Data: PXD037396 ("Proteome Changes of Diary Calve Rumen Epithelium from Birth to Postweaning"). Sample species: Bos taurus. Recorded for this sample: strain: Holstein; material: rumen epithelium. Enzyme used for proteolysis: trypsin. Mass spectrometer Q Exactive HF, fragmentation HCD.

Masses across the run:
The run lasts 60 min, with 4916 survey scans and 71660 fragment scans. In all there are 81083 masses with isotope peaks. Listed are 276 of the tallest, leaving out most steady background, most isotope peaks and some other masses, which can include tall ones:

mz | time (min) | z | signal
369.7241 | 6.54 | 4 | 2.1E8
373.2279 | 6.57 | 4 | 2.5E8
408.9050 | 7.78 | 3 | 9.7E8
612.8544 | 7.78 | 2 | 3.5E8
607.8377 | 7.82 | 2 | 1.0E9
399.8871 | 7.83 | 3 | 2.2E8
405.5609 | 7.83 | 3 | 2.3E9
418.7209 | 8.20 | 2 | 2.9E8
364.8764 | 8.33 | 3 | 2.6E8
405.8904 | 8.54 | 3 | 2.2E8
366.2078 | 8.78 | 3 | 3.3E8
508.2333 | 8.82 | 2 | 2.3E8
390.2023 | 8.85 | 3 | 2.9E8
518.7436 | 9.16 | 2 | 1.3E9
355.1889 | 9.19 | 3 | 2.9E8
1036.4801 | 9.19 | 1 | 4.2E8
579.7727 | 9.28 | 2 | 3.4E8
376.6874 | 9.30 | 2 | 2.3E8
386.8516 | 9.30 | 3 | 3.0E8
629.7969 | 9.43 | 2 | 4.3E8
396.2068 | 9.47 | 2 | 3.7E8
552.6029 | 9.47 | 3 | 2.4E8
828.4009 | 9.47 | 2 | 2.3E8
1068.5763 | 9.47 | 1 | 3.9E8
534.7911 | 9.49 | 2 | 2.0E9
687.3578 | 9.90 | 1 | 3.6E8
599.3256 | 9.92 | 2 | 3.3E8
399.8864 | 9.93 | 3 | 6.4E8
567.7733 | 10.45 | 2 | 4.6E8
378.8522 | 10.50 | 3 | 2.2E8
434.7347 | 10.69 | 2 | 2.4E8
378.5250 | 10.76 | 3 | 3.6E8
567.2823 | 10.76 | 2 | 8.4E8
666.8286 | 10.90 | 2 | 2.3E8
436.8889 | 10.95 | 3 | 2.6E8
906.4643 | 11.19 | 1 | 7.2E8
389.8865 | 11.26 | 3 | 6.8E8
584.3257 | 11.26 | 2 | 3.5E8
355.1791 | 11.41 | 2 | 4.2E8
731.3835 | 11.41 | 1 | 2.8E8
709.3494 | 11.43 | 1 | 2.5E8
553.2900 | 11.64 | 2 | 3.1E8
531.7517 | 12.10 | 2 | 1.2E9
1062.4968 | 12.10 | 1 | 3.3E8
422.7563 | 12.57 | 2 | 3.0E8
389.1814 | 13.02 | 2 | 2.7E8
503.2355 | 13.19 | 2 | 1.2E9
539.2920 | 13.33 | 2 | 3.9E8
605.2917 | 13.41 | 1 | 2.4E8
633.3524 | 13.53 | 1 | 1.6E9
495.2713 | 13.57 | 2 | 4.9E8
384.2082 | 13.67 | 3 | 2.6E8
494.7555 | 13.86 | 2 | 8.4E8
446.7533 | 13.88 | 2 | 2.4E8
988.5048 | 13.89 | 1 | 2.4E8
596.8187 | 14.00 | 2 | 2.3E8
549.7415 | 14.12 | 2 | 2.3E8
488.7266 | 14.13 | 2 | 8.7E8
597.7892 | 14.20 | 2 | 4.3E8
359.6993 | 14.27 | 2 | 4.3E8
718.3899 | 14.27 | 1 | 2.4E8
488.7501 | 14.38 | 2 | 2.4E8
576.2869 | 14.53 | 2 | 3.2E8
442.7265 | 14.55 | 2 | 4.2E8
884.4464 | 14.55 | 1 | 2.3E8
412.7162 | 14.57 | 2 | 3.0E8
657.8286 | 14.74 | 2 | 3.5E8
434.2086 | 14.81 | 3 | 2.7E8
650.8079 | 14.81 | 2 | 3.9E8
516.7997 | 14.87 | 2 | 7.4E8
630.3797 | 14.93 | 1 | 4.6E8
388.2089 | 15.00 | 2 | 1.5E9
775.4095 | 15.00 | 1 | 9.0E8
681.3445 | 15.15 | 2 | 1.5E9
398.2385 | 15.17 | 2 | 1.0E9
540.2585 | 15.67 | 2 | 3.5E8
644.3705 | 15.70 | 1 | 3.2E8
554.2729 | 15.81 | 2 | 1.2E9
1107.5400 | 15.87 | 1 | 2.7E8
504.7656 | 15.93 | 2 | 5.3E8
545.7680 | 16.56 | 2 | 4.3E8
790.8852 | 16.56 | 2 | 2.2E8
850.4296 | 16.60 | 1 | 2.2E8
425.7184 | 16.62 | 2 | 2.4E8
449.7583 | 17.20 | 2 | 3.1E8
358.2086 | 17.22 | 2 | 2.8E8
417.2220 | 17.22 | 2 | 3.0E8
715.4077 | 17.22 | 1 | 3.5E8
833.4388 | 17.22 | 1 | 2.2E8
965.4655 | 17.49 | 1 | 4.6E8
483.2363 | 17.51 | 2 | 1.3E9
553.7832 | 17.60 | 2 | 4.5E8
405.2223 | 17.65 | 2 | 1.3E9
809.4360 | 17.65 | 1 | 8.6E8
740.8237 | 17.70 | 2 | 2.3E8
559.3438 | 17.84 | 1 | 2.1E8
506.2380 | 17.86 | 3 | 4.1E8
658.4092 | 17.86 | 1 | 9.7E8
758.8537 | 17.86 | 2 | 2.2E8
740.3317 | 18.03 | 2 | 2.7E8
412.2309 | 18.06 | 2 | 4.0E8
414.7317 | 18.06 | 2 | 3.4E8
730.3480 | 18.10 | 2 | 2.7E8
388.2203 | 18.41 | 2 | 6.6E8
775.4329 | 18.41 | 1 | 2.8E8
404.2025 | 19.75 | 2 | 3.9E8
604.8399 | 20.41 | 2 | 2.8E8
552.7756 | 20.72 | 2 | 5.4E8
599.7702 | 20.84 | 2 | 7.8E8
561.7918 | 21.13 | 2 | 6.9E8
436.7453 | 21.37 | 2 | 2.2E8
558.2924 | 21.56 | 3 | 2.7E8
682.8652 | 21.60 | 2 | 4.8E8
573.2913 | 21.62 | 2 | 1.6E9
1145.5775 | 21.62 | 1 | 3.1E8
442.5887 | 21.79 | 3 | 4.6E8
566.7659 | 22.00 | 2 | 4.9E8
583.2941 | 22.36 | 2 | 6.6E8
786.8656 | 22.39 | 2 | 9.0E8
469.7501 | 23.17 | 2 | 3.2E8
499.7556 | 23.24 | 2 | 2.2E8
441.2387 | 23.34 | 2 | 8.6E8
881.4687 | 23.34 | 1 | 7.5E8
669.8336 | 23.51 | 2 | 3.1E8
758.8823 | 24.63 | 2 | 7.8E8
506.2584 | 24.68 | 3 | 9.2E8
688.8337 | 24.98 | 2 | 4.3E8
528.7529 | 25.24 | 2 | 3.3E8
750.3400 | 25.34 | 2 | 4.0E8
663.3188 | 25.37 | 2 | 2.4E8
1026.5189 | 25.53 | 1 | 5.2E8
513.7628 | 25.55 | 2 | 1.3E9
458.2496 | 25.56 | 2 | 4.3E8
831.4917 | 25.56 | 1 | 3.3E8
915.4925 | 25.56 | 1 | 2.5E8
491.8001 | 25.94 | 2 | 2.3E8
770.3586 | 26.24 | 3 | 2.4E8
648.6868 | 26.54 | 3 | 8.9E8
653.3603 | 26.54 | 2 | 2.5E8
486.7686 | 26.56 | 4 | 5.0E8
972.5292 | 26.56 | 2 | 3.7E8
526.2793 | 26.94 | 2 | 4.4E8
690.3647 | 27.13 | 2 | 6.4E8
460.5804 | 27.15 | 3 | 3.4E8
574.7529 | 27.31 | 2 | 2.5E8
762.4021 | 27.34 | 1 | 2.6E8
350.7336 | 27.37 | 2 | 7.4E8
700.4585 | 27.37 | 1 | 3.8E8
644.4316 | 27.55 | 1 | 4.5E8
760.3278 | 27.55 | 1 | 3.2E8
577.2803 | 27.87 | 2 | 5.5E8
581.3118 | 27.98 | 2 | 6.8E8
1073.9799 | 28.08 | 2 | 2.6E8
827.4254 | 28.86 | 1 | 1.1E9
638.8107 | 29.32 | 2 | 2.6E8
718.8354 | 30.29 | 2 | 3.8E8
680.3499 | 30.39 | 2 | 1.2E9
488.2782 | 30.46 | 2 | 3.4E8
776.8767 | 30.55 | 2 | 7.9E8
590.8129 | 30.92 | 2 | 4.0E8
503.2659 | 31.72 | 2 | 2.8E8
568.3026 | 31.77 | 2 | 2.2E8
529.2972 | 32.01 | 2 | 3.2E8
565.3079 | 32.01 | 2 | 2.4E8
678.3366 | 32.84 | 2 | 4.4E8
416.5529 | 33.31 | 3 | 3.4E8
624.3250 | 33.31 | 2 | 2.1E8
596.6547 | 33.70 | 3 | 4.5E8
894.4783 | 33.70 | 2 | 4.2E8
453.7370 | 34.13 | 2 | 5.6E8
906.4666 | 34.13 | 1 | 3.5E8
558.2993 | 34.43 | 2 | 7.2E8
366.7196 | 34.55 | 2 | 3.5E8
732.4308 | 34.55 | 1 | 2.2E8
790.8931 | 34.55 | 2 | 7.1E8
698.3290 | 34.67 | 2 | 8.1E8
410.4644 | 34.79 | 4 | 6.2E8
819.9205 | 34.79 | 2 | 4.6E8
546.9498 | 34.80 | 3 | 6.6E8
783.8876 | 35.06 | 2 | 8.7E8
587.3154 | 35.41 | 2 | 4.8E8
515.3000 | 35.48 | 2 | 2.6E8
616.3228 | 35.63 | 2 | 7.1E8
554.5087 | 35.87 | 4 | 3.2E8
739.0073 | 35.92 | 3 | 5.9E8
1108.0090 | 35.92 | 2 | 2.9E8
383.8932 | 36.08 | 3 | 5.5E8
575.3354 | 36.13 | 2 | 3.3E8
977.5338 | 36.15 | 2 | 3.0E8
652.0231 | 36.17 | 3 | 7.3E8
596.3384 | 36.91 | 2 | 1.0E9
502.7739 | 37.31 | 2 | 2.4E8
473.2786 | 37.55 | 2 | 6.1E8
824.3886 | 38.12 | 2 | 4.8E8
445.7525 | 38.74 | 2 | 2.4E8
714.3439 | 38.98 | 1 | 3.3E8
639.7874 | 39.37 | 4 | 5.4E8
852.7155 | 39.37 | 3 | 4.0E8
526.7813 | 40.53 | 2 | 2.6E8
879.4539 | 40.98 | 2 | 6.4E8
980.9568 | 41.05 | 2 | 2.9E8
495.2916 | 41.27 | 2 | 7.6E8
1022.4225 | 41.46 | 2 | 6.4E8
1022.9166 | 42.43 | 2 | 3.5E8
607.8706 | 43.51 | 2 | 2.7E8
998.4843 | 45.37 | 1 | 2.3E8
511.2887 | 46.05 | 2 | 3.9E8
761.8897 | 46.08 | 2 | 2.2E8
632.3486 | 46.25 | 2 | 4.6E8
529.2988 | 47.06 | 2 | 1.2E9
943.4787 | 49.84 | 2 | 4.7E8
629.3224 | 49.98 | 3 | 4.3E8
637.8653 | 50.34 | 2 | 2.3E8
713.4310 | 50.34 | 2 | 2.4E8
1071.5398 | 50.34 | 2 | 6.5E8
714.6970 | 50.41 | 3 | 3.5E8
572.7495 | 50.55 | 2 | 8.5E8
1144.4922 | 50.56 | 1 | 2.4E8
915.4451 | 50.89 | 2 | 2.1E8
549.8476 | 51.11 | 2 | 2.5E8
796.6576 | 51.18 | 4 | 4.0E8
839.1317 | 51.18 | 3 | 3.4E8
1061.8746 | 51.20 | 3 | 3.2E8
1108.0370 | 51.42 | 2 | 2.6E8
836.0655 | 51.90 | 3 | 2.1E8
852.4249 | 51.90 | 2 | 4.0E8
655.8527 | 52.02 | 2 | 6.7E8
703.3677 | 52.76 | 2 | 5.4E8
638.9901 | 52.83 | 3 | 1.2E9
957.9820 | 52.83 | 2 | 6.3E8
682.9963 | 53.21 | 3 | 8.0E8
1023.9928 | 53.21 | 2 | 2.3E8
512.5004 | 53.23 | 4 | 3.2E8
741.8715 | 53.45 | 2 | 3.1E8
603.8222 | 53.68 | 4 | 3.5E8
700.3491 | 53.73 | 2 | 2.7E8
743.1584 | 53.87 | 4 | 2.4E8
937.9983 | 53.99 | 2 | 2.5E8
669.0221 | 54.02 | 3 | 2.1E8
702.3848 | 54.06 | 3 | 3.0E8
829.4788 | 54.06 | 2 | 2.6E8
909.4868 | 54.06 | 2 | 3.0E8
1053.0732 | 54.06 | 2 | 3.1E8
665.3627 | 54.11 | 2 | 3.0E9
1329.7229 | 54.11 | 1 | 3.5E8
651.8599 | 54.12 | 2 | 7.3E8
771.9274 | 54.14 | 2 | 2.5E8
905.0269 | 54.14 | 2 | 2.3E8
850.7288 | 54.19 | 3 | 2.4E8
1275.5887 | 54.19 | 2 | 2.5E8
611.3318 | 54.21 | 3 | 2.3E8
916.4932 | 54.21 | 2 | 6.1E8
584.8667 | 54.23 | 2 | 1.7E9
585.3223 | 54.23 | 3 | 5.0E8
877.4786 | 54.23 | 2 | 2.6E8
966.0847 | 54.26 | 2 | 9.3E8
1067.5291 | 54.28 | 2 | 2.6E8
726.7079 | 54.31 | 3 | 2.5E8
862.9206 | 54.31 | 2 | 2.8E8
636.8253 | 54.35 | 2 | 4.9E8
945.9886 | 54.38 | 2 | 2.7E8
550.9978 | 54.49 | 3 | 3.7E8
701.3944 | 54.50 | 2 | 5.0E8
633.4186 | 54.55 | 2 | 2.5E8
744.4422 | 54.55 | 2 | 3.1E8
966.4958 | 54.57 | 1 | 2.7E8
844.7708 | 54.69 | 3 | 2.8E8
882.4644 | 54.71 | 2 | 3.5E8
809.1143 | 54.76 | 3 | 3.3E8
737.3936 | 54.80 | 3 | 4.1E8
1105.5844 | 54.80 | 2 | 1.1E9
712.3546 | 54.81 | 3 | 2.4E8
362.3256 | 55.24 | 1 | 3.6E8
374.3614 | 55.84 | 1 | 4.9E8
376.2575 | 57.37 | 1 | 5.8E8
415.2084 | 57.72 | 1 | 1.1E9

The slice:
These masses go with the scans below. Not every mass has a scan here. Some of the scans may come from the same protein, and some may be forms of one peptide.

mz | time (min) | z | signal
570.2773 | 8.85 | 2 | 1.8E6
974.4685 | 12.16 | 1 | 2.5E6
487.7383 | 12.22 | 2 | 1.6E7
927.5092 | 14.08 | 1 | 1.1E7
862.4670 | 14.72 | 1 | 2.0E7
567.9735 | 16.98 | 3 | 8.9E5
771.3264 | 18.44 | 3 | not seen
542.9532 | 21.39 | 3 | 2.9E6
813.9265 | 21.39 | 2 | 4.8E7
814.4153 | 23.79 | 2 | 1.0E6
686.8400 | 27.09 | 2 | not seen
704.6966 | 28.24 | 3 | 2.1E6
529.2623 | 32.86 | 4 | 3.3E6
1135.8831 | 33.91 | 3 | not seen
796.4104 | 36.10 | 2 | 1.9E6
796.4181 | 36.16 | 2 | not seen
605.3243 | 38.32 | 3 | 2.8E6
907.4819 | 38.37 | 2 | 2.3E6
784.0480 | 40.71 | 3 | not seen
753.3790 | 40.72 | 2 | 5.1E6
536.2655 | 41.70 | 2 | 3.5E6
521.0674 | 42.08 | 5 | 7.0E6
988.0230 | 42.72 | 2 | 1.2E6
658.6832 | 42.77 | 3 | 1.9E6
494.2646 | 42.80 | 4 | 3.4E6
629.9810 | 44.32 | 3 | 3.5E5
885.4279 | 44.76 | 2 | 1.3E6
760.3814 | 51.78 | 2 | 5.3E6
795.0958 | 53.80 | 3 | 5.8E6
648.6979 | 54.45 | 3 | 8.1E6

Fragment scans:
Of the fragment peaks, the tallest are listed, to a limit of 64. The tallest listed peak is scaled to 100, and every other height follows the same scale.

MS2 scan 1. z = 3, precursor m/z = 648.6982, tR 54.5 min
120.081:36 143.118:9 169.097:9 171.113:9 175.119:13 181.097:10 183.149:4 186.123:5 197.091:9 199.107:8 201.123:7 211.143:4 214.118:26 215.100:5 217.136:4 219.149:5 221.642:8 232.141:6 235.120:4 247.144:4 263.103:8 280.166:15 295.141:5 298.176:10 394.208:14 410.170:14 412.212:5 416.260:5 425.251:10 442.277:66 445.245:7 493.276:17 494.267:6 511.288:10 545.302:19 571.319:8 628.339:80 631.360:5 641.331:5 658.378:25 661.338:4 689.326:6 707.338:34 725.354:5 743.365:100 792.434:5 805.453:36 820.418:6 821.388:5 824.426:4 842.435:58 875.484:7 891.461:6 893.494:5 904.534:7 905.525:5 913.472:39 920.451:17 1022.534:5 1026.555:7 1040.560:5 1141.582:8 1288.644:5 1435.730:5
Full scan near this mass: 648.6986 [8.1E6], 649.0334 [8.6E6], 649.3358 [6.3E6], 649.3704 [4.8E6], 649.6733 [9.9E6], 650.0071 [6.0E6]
Ion assignments:
120.081  F immonium
175.119  y1
217.136  a2
394.208  int(FVF)
416.260  y3
545.302  y4
658.378  y5
661.338  b6-H2O
792.434  b7
805.453  y6
820.418  b14-NH3²⁺
875.484  b8-H2O
893.494  b8
904.534  y7
1022.534  b9-H2O
1040.560  b9
Best match: LMPHTVLTFVFLEQLR (99%)

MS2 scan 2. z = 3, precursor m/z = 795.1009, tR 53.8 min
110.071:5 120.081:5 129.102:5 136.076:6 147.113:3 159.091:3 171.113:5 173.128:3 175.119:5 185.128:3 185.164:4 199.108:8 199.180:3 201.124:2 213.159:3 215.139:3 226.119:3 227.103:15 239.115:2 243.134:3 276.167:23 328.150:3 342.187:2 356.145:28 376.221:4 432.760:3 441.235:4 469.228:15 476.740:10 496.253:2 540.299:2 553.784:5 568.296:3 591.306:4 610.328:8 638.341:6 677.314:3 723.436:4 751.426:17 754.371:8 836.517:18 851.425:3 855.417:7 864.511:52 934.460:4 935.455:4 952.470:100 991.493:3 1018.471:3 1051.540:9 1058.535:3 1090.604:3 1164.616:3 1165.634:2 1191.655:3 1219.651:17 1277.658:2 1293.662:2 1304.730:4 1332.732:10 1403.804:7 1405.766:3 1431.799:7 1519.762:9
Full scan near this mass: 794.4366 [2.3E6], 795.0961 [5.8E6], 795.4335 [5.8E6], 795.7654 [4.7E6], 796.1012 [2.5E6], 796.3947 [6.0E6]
Ion assignments:
136.076  Y immonium
171.113  int(PT-CO)
173.128  int(SL-CO)
175.119  y1
185.164  int(LV-CO)
199.108  int(PT)
201.124  int(SL)
213.159  int(LV)
215.139  int(EL-CO)
227.103  int(PE)
243.134  int(EL)
276.167  y2
342.187  int(PML)
356.145  int(PEE)
376.221  b7²⁺
432.760  b8²⁺
469.228  int(IPEE)
476.740  y8²⁺
568.296  int(PEELV)
591.306  y5
610.328  b11²⁺
638.341  b6
677.314  int(PTYSLD)
723.436  a7
751.426  b7
754.371  y6
836.517  a8
855.417  y7
864.511  b8
934.460  y8-H2O
935.455  y8-NH3
952.470  y8
1051.540  y9
1090.604  b10
1164.616  y10
1191.655  a11
1219.651  b11
1293.662  y11
1304.730  a12
1332.732  b12
1403.804  a13
1431.799  b13
1519.762  y13
Best match: GRPVPMLIPEELVPTYSLDTR (90%)

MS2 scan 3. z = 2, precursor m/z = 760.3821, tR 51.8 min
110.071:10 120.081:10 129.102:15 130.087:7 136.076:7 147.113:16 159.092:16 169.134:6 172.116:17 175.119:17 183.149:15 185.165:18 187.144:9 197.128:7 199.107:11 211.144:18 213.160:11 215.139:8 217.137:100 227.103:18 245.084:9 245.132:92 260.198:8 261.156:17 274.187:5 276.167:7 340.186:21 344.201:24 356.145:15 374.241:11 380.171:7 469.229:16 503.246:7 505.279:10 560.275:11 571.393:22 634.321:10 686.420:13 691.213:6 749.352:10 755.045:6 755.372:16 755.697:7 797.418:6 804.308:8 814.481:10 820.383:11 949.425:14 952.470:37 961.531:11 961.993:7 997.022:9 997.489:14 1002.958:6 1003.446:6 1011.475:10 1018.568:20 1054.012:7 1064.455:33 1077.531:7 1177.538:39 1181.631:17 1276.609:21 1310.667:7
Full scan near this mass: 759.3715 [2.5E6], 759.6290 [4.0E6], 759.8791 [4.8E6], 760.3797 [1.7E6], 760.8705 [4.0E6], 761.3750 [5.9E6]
Against scan 2, the neutral mass is about 863.53 Da lighter. Shared peaks include that scan's y1, y2 and y8.
Ion assignments:
136.076  Y immonium
175.119  y1
199.107  a2
227.103  b2
276.167  y2
356.145  b3
469.229  b4
952.470  y8
Best match: PEELVPTYSLDTR (80%)

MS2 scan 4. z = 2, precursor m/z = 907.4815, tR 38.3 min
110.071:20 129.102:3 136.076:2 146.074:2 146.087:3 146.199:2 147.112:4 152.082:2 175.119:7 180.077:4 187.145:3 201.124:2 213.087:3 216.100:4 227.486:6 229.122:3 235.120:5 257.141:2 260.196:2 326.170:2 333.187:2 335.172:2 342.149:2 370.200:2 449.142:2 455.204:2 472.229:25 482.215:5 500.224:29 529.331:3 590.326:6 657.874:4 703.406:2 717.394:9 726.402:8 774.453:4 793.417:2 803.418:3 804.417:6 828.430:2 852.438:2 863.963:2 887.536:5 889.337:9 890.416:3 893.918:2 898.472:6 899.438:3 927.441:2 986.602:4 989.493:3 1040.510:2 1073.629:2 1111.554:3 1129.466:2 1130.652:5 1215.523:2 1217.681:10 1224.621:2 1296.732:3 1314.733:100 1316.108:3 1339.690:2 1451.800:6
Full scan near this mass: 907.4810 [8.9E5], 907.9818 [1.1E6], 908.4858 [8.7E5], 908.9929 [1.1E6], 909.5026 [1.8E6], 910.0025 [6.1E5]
Ion assignments:
110.071  H immonium
175.119  y1
201.124  int(TV)
216.100  b3
235.120  int(HP)
333.187  y3
472.229  a5
482.215  b5-H2O
500.224  b5
590.326  y6
657.874  y14²⁺
703.406  y7
717.394  y15-H2O²⁺
726.402  y15²⁺
774.453  y8
863.963  y18²⁺
887.536  y9
898.472  precursor-H2O²⁺
899.438  a10
927.441  b10
986.602  y10
1040.510  b11
1073.629  y11
1111.554  b12
1130.652  y12
1217.681  y13
1224.621  b13
1296.732  y14-H2O
1314.733  y14
1451.800  y15
Best match: SAGFHPSGSVLAIGTVTGR (99%)

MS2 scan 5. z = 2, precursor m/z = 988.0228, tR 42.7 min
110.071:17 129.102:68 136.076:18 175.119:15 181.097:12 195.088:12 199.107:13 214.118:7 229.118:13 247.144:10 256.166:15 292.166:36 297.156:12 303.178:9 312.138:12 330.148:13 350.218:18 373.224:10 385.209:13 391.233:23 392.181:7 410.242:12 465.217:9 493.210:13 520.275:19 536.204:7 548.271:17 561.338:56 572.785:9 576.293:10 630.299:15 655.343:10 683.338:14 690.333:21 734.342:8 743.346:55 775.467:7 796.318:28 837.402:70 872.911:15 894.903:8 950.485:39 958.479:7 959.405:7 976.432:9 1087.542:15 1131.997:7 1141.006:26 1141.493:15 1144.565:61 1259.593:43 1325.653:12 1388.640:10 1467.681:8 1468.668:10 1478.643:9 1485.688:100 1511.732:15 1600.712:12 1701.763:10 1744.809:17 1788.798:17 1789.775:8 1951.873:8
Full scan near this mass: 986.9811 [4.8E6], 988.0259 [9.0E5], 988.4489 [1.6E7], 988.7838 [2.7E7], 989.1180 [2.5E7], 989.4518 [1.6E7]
Ion assignments:
110.071  H immonium
175.119  y1
350.218  b3
1325.653  y11
1511.732  y12
Best match: LVHLWSVESHQPLWSR picked at isotope +1 (40%)

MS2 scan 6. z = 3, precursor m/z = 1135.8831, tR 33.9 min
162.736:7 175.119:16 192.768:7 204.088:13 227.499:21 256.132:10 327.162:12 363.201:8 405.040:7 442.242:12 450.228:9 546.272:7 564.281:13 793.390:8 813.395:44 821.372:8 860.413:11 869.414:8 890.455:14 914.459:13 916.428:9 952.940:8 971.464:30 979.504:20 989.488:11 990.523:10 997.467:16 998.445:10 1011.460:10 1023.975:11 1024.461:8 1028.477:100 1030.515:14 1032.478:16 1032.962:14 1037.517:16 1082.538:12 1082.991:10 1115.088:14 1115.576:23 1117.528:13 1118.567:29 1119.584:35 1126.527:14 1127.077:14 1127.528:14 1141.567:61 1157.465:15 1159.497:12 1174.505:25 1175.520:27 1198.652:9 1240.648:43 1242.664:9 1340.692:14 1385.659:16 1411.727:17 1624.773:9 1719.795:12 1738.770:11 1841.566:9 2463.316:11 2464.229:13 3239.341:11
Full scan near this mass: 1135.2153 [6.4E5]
Ion assignments:
175.119  y1
363.201  int(PPPA)
564.281  int(PPPASN)
813.395  y8
890.455  y19²⁺
914.459  y9
971.464  y10
1011.460  y11-NH3
1028.477  y11
1032.478  b20²⁺
1115.088  y24²⁺
1141.567  y12
1157.465  b10-NH3
1174.505  b10
1240.648  y13
Best match: QFSHLGSQEC(+57.02)PPPASNPSAAVVLGGTPQGGGNQR picked at isotope +3 (75%); QFSHLGSQEC(+57.02)PPPASN(+0.98)PSAAVVLGGTPQGGGNQR picked at isotope +2 (15%)
Deamidation and a 13C precursor both add about 1 Da.

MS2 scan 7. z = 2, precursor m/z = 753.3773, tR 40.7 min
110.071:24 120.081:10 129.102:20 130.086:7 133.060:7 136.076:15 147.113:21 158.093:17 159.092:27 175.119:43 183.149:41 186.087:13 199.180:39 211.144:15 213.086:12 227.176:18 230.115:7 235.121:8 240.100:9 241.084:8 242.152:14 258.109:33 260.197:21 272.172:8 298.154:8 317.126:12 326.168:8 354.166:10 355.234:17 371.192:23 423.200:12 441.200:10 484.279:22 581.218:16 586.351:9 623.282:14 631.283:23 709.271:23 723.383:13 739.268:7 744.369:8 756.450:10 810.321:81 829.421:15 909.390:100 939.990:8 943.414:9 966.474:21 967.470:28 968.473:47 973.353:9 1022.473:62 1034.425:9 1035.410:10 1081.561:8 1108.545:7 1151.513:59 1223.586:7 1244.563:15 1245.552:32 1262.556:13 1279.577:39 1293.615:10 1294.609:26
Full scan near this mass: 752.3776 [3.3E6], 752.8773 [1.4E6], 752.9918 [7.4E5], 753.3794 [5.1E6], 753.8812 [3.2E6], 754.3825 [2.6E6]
Ion assignments:
158.093  y1-NH3
175.119  y1
199.180  a2
227.176  b2
230.115  int(TQ)
240.100  int(QE-H2O)
242.152  int(LQ)
258.109  int(QE)
355.234  b3
371.192  int(LQE)
484.279  b4
581.218  y4
631.283  y10-H2O²⁺
709.271  y5
744.369  precursor-H2O²⁺
810.321  y6
909.390  y7
1022.473  y8
1151.513  y9
1262.556  y10-NH3
1279.577  y10
Best match: LLQEIVTQC(+57.02)MDR (99%)

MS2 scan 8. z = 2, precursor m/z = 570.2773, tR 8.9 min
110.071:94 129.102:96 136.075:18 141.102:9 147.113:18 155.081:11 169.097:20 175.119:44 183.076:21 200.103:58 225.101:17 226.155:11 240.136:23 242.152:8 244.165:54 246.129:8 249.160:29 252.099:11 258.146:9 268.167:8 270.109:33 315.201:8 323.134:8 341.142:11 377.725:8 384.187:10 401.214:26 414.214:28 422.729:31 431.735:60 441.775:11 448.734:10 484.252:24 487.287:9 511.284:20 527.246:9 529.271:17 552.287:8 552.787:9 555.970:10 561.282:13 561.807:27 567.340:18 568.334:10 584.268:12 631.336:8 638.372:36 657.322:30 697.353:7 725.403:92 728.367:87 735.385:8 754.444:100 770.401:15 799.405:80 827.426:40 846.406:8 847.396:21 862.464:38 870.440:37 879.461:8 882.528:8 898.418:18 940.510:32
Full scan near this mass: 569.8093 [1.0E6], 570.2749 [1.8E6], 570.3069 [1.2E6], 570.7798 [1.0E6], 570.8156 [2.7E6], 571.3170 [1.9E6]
Ion assignments:
175.119  y1
252.099  b3-H2O
270.109  b3
323.134  b4-H2O
341.142  b4
384.187  y3-NH3
401.214  y3
484.252  y9²⁺
529.271  y4
728.367  y6
799.405  y7
870.440  y8
Best match: DGPAAAQQPER (99%)
Another precursor seems to contribute: YIHSAGVVHR, charge 2, m/z 569.81; its peaks: b3 414.214, y6 638.372, y7 725.403, y8 862.464

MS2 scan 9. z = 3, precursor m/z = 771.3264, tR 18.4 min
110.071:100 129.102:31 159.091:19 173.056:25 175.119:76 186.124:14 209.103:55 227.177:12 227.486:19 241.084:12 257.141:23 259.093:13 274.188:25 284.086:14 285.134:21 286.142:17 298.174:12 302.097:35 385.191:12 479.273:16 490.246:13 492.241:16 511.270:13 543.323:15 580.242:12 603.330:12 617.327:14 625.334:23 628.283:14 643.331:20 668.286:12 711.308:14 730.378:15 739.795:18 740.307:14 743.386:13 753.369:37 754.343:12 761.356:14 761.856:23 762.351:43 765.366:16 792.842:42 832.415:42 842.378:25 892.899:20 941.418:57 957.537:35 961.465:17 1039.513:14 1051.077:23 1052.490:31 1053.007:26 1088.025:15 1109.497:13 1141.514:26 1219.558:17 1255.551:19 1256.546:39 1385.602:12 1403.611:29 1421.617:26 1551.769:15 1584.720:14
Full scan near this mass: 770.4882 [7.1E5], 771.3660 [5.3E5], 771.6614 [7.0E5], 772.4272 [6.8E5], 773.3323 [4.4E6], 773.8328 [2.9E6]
Ion assignments:
173.056  b2
175.119  y1
284.086  b3-H2O
302.097  b3
492.241  y4
711.308  y12²⁺
792.842  y13²⁺
832.415  y7
842.378  y14²⁺
892.899  y15²⁺
941.418  y16²⁺
961.465  y8
1219.558  y10
1403.611  y12-H2O
1421.617  y12
Best match: DGEEPTVYSDEEEPKDESTR (99%)

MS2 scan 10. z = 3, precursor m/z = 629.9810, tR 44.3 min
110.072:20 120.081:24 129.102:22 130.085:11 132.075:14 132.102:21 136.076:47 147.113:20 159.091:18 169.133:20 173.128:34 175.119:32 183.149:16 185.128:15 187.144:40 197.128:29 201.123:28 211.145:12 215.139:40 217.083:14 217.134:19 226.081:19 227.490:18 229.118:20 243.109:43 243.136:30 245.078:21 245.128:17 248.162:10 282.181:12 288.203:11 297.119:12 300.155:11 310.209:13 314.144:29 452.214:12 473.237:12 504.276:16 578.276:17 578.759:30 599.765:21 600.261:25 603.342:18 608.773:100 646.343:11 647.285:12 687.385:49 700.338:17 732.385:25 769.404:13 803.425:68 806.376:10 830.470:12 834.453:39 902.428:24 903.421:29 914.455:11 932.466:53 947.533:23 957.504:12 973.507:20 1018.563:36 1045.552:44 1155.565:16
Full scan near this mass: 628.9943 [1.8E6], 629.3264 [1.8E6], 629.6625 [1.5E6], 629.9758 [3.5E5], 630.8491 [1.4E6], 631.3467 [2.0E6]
Ion assignments:
110.072  H immonium
120.081  F immonium
132.102  y1
243.136  y2-H2O
245.128  b5²⁺
578.276  b12²⁺
700.338  b14²⁺
1155.565  b12
Best match: KSMAASGNLGHTPFIDEL (60%)
Another precursor seems to contribute: LTLEAEVSELR, charge 2, m/z 630.35; its peaks: y1 175.119, b2 215.139, y2 288.203, y4 504.276, y5 603.342, y6 732.385, y7 803.425, y8 932.466, y9 1045.552

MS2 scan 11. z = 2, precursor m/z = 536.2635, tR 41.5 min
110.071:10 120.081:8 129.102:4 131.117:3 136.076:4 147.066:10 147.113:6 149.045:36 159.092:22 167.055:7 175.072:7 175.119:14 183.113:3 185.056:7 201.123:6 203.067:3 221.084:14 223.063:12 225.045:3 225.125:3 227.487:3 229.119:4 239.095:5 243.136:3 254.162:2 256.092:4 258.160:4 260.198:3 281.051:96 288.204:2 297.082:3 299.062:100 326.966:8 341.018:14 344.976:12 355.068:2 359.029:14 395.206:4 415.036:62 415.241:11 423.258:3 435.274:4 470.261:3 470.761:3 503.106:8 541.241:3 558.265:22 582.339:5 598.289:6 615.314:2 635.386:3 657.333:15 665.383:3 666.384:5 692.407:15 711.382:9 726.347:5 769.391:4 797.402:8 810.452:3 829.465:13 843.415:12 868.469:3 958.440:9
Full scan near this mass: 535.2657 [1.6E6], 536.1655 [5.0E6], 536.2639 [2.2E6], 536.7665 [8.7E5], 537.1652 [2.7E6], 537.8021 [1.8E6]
Ion assignments:
136.076  Y immonium
159.092  W immonium
175.119  y1
201.123  a2
229.119  b2
395.206  y3
541.241  y4-NH3
558.265  y4
657.333  y5
843.415  y6
958.440  y7
Best match: LDWVYGYR (99%)

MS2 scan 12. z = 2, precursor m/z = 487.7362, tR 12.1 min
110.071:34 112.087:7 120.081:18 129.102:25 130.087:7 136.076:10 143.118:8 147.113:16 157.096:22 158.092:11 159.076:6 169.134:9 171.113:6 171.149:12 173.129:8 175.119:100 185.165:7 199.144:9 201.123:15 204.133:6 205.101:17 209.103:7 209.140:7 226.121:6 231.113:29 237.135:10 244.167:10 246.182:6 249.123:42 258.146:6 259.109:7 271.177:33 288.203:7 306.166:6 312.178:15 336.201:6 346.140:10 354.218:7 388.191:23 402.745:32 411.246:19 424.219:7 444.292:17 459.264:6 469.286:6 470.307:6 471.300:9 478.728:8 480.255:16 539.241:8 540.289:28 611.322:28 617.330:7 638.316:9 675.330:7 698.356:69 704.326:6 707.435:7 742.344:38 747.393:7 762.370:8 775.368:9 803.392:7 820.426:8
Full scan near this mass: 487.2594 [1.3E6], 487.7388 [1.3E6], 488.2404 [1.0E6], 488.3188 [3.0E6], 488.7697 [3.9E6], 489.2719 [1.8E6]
Ion assignments:
110.071  H immonium
112.087  R-NH3 immonium
120.081  F immonium
158.092  y1-NH3
159.076  int(SA)
175.119  y1
209.140  int(VH-CO)
237.135  int(VH)
249.123  a2
259.109  b2-H2O
306.166  y5²⁺
312.178  y2
346.140  b3-H2O
411.246  y3
478.728  precursor-H2O²⁺
540.289  y4
611.322  y5
698.356  y6
Best match: EFSAEVHR (99%)

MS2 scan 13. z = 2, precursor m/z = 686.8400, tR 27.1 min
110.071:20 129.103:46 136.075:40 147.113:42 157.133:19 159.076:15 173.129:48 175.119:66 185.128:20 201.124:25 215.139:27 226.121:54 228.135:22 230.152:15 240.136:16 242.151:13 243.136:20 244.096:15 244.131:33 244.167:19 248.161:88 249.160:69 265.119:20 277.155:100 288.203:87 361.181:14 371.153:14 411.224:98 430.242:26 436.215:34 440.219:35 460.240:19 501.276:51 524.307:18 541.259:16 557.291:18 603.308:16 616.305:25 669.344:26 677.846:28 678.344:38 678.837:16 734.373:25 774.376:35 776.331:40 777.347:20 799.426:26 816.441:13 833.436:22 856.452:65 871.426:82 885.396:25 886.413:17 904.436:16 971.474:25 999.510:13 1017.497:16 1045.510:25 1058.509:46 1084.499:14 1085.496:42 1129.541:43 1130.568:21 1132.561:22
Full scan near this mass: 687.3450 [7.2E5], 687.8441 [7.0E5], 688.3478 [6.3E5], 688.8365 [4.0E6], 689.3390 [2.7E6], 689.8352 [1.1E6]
Ion assignments:
175.119  y1
226.121  b3-H2O
244.131  b3
603.308  y5
799.426  y7
856.452  y8
971.474  y9
1058.509  y10
1129.541  y11
Best match: GSVASDGPVEDLAR (99%)
Another precursor seems to contribute: YIKDDVVLNEPSADAPASR, charge 3, m/z 687.35; its peaks: b2 277.155, y4 430.242, y5 501.276, y6 616.305, b6 734.373, y8 774.376, b7 833.436, y9 871.426

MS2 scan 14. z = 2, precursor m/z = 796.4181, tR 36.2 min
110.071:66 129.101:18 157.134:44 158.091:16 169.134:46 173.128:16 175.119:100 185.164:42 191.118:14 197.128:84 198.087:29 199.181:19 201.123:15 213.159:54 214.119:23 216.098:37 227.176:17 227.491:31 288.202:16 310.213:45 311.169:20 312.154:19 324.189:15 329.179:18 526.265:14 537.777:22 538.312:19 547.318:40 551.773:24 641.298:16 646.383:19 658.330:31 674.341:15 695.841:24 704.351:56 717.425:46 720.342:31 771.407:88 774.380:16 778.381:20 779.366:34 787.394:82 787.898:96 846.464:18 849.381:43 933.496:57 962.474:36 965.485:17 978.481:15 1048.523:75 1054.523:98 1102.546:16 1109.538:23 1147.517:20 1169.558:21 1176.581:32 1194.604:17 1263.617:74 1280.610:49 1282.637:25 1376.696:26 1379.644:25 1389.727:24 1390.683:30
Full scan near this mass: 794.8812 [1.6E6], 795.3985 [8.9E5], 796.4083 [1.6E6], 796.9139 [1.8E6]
Ion assignments:
110.071  H immonium
158.091  y1-NH3
175.119  y1
185.164  a2
213.159  b2
526.265  y4
720.342  y6
787.898  precursor-NH3²⁺
849.381  y7
962.474  y8
1109.538  y9
1280.610  y11
1379.644  y12
Best match: VLVGNFIEGHTSYR (99%)

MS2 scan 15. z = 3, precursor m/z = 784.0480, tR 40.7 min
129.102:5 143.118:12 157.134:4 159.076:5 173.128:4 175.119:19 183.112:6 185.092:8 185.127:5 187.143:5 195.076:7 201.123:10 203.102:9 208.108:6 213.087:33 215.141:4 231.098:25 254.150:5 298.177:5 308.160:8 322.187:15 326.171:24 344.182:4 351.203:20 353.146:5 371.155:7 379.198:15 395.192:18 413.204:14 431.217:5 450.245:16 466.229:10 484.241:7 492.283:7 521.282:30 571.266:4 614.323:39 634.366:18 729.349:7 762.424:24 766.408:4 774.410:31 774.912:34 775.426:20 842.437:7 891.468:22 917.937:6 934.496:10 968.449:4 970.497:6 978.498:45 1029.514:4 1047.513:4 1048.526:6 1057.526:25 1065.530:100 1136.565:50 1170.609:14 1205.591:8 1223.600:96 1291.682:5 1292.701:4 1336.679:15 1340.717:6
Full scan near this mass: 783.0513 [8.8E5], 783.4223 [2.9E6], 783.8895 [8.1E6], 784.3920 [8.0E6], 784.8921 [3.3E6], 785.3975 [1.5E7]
Ion assignments: no ion series assigned
Best match: no reliable match

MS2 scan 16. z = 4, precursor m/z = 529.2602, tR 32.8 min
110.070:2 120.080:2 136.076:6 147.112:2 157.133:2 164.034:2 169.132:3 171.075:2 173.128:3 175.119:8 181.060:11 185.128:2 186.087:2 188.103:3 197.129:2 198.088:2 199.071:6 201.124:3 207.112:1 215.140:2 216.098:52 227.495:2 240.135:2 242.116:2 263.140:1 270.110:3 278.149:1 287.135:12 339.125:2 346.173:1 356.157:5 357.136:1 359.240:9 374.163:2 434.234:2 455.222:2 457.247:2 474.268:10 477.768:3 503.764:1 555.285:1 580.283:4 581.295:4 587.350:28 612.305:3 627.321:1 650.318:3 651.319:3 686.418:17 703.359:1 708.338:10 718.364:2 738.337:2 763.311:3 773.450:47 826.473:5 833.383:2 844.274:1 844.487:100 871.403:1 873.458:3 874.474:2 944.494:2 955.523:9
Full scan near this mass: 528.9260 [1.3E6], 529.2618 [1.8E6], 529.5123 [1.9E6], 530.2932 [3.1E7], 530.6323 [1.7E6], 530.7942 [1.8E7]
Ion assignments:
110.070  H immonium
120.080  F immonium
136.076  Y immonium
173.128  a2
175.119  y1
201.124  b2
434.234  y4
581.295  y5
612.305  y10²⁺
718.364  y6
738.337  y12²⁺
833.383  y7
873.458  b8-H2O
Best match: VTPVELHDYVQN(+0.98)HFTSAR (85%); VTPVELHDYVQ(+0.98)NHFTSAR (5%)
The peaks do not settle the modification site.

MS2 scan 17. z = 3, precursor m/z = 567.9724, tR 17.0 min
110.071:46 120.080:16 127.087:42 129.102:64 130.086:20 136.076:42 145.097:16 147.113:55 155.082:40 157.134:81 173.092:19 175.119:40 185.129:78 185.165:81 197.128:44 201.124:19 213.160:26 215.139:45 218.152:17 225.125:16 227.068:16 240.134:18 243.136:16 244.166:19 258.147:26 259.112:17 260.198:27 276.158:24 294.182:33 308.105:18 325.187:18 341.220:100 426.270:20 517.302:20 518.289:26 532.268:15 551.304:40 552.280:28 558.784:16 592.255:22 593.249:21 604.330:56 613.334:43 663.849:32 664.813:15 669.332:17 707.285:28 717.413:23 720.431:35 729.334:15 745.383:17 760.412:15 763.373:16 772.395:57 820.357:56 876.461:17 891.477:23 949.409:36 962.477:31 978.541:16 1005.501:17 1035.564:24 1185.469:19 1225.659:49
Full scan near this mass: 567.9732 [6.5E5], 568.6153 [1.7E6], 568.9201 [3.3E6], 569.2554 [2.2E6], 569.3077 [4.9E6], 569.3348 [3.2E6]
Ion assignments:
110.071  H immonium
129.102  y1-H2O
130.086  y1-NH3
136.076  Y immonium
147.113  y1
185.165  a2
201.124  y2-NH3
213.160  b2
218.152  y2
517.302  b10²⁺
518.289  y10²⁺
532.268  y5
663.849  y13²⁺
669.332  y6
745.383  y14²⁺
978.541  y9
1035.564  y10
Best match: VIYPGHGPVIHNAEAK (99%)

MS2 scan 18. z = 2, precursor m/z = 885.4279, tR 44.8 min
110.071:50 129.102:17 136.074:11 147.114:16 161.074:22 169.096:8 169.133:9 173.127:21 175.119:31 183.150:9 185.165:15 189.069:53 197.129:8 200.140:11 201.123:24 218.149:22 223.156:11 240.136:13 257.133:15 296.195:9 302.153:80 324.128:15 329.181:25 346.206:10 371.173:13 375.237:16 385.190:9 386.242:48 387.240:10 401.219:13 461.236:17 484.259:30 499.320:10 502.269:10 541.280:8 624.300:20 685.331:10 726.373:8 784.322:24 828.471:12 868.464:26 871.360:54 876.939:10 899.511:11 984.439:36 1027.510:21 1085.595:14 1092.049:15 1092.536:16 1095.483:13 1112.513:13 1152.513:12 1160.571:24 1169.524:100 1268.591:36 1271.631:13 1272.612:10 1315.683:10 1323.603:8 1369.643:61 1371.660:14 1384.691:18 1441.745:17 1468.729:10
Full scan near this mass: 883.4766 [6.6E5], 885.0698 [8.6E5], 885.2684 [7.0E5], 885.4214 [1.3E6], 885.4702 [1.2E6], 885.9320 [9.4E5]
Ion assignments:
129.102  y1-H2O
136.074  Y immonium
147.114  y1
161.074  a2
189.069  b2
200.140  y2-H2O
201.123  y2-NH3
218.149  y2
302.153  b3
329.181  y3-NH3
346.206  y3
401.219  b4
461.236  y4
484.259  b5-H2O
502.269  b5
624.300  y5
685.331  y12²⁺
784.322  y6
871.360  y7
899.511  b9
984.439  y8
1095.483  y9-NH3
1112.513  y9
1152.513  y10-NH3
1169.524  y10
1268.591  y11
1369.643  y12
1468.729  y13
Best match: GMLVTVGQLSC(+57.02)YDQAK (99%)

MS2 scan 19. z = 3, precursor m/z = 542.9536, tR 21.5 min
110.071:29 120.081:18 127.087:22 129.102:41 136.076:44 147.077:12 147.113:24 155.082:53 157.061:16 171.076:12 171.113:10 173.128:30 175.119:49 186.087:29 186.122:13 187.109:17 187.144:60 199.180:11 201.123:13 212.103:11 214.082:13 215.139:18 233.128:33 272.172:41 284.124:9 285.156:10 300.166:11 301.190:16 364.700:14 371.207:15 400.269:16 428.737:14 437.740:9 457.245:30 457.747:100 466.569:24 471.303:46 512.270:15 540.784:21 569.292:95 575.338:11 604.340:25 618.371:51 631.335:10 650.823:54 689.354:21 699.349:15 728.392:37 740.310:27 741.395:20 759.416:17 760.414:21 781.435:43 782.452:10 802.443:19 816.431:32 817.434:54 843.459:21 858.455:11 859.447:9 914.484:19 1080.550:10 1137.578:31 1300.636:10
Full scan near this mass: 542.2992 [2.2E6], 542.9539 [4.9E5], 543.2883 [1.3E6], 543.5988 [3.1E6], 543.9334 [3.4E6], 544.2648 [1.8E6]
Ion assignments:
129.102  y1-H2O
147.113  y1
187.144  a2
201.123  y2-NH3
215.139  b2
364.700  y7²⁺
631.335  y6
728.392  y7
Best match: TIAQGNLSNPDVQAAK (90%)

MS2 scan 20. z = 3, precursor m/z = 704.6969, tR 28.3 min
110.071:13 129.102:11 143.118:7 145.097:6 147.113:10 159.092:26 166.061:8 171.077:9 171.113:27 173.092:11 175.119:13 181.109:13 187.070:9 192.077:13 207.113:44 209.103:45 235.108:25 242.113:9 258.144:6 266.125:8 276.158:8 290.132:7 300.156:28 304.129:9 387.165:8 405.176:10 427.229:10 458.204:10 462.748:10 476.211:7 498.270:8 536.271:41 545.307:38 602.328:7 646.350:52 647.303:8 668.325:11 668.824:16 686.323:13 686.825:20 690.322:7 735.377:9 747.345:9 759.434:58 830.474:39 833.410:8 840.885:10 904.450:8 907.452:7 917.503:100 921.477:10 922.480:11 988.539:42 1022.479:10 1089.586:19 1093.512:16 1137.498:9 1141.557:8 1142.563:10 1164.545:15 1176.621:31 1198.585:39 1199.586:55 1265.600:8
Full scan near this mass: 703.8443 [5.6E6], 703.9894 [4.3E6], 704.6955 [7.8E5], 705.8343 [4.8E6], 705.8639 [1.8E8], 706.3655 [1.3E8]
Ion assignments:
129.102  y1-H2O
147.113  y1
173.092  y4-NH3²⁺
833.410  y8
904.450  y9
907.452  b10-NH3
Best match: LAQQQAAAAAAAAAATNQQGSAK (60%)

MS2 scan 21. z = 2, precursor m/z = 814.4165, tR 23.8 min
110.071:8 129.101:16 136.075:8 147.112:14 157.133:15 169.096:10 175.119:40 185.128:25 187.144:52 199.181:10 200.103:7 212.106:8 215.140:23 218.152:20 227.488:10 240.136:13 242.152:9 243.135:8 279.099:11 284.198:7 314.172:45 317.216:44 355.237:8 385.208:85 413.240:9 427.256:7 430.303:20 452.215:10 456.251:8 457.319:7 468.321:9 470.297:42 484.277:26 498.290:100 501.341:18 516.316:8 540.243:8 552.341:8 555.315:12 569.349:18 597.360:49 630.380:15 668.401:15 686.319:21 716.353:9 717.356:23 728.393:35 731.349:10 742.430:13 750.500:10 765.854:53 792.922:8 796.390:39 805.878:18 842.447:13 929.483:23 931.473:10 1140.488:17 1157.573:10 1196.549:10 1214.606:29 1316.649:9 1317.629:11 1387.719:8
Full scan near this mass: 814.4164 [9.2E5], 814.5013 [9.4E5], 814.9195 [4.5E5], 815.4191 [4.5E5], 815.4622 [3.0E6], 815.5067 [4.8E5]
Against scan 19, this peptide measures about 0.98 Da heavier. Shared peaks include scan 19's b2, y1 and y7.
Ion assignments:
129.101  y1-H2O
147.112  y1
187.144  a2
215.140  b2
218.152  y2
516.316  y5
728.393  y7
842.447  y8
929.483  y9
1157.573  y11
1214.606  y12
Best match: TIAQGN(+0.98)LSNPDVQAAK (98%)

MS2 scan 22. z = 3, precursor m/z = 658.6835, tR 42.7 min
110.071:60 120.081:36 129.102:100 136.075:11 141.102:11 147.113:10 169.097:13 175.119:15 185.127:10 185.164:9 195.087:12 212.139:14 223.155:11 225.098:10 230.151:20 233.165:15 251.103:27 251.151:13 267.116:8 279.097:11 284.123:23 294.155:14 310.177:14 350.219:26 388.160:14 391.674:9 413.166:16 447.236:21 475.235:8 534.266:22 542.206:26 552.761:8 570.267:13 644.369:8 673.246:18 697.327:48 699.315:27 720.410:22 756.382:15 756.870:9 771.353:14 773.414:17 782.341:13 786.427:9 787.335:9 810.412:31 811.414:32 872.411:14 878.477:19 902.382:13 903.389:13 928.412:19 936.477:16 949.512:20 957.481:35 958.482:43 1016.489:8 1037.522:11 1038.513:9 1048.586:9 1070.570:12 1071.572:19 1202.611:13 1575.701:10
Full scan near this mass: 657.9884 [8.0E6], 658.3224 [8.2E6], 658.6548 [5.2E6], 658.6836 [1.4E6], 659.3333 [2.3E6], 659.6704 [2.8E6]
Ion assignments:
110.071  H immonium
175.119  y1
185.164  a2
350.219  b3
756.382  y12²⁺
786.427  y6
Best match: LVHLWSVESHQPLWSR (90%)
Another precursor seems to contribute: TKPADEEMLFIYSHYK, charge 3, m/z 657.99; its peaks: y1 147.113, b2 230.151, y2 310.177, y3 447.236, y4 534.266, y5 697.327, b7 771.353, y6 810.412, y7 957.481, y8 1070.570

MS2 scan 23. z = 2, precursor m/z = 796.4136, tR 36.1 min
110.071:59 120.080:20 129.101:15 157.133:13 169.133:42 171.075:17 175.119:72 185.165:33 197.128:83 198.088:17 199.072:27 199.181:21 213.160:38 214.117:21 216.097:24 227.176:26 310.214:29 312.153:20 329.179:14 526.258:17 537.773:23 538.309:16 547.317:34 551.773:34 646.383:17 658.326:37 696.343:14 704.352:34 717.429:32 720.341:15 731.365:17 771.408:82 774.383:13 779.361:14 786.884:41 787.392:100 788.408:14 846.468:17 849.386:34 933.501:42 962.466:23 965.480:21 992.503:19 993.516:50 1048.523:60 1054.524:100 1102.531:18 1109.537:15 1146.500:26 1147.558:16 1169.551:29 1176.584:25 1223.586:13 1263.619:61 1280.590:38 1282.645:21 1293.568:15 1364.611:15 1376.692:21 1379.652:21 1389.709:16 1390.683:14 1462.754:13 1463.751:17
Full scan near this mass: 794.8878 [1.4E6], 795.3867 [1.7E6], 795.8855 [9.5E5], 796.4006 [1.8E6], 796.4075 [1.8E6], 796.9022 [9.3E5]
Same precursor as scan 14 and at about the same time. Shared peaks include scan 14's y1, y4, y6, y7, y8, y9, y11 and y12.
Ion assignments:
110.071  H immonium
120.080  F immonium
175.119  y1
185.165  a2
213.160  b2
526.258  y4
720.341  y6
849.386  y7
962.466  y8
1109.537  y9
1223.586  y10
1280.590  y11
1379.652  y12
Best match: VLVGNFIEGHTSYR (99%)

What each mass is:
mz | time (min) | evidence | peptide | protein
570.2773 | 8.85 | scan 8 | DGPAAAQQPER | ERMP1
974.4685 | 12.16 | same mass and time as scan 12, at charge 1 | EFSAEVHR | RPL5
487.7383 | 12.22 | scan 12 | EFSAEVHR | RPL5
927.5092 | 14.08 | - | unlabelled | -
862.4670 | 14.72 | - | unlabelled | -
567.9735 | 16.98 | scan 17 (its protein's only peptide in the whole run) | VIYPGHGPVIHNAEAK | LACTB2 (rests on one peptide)
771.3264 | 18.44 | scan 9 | DGEEPTVYSDEEEPKDESTR | PGRMC1
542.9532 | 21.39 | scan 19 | TIAQGNLSNPDVQAAK | UQCRC2
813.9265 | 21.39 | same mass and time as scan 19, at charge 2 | TIAQGNLSNPDVQAAK | UQCRC2
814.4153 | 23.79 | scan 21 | TIAQGN(+0.98)LSNPDVQAAK | UQCRC2
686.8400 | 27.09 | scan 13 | GSVASDGPVEDLAR | ZC3HAV1
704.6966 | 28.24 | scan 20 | LAQQQAAAAAAAAAATNQQGSAK (uncertain) | TBL1XR1, if the peptide is right
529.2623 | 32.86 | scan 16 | VTPVELHDYVQN(+0.98)HFTSAR (site uncertain) | UQCRC2
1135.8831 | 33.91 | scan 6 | QFSHLGSQEC(+57.02)PPPASNPSAAVVLGGTPQGGGNQR picked at isotope +3 (uncertain) | ZC3HAV1
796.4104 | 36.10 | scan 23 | VLVGNFIEGHTSYR | ZC3HAV1
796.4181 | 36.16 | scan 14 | VLVGNFIEGHTSYR | ZC3HAV1
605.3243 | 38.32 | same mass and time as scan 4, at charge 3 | SAGFHPSGSVLAIGTVTGR | EML2
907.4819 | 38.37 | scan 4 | SAGFHPSGSVLAIGTVTGR | EML2
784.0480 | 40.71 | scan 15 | unlabelled | -
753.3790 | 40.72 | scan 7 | LLQEIVTQC(+57.02)MDR | SPTLC1
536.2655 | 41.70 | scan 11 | LDWVYGYR | EML2
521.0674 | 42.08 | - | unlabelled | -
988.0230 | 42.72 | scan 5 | LVHLWSVESHQPLWSR picked at isotope +1 (only a guess) | EML2, if the peptide is right
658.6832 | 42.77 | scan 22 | LVHLWSVESHQPLWSR | EML2
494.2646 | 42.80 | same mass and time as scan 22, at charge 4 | LVHLWSVESHQPLWSR | EML2
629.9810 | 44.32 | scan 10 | KSMAASGNLGHTPFIDEL (uncertain) | UQCRC2, if the peptide is right
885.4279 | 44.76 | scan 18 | GMLVTVGQLSC(+57.02)YDQAK | SLC25A10
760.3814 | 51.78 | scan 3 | PEELVPTYSLDTR (uncertain) | EML2, if the peptide is right
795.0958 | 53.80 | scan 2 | GRPVPMLIPEELVPTYSLDTR | EML2
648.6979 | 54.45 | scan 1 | LMPHTVLTFVFLEQLR | SLC25A10

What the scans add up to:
- Scans 1 and 18: 2 peptides of Mitochondrial dicarboxylate carrier (SLC25A10, F1MBS4). These scans cover residues 171-186 and 270-285 of its 294 residues.
- Scans 2, 4, 11 and 22: 4 peptides of EMAP like 2 (EML2, A0A3Q1LJU5). These scans cover residues 162-182, 192-199, 535-550 and 558-576 of its 784 residues. Scans 3 and 5 may belong here too.
- Scans 6, 13, 14 and 23: 3 peptides of Zinc finger CCCH-type containing, antiviral 1 (ZC3HAV1, E1BCF8). These scans cover residues 280-327 and 835-848 of its 896 residues.
- Scans 16, 19 and 21: 2 peptides of Cytochrome b-c1 complex subunit 2, mitochondrial (UQCRC2, P23004). These scans cover residues 200-217 and 360-375 of its 453 residues. Scan 10 may belong here too.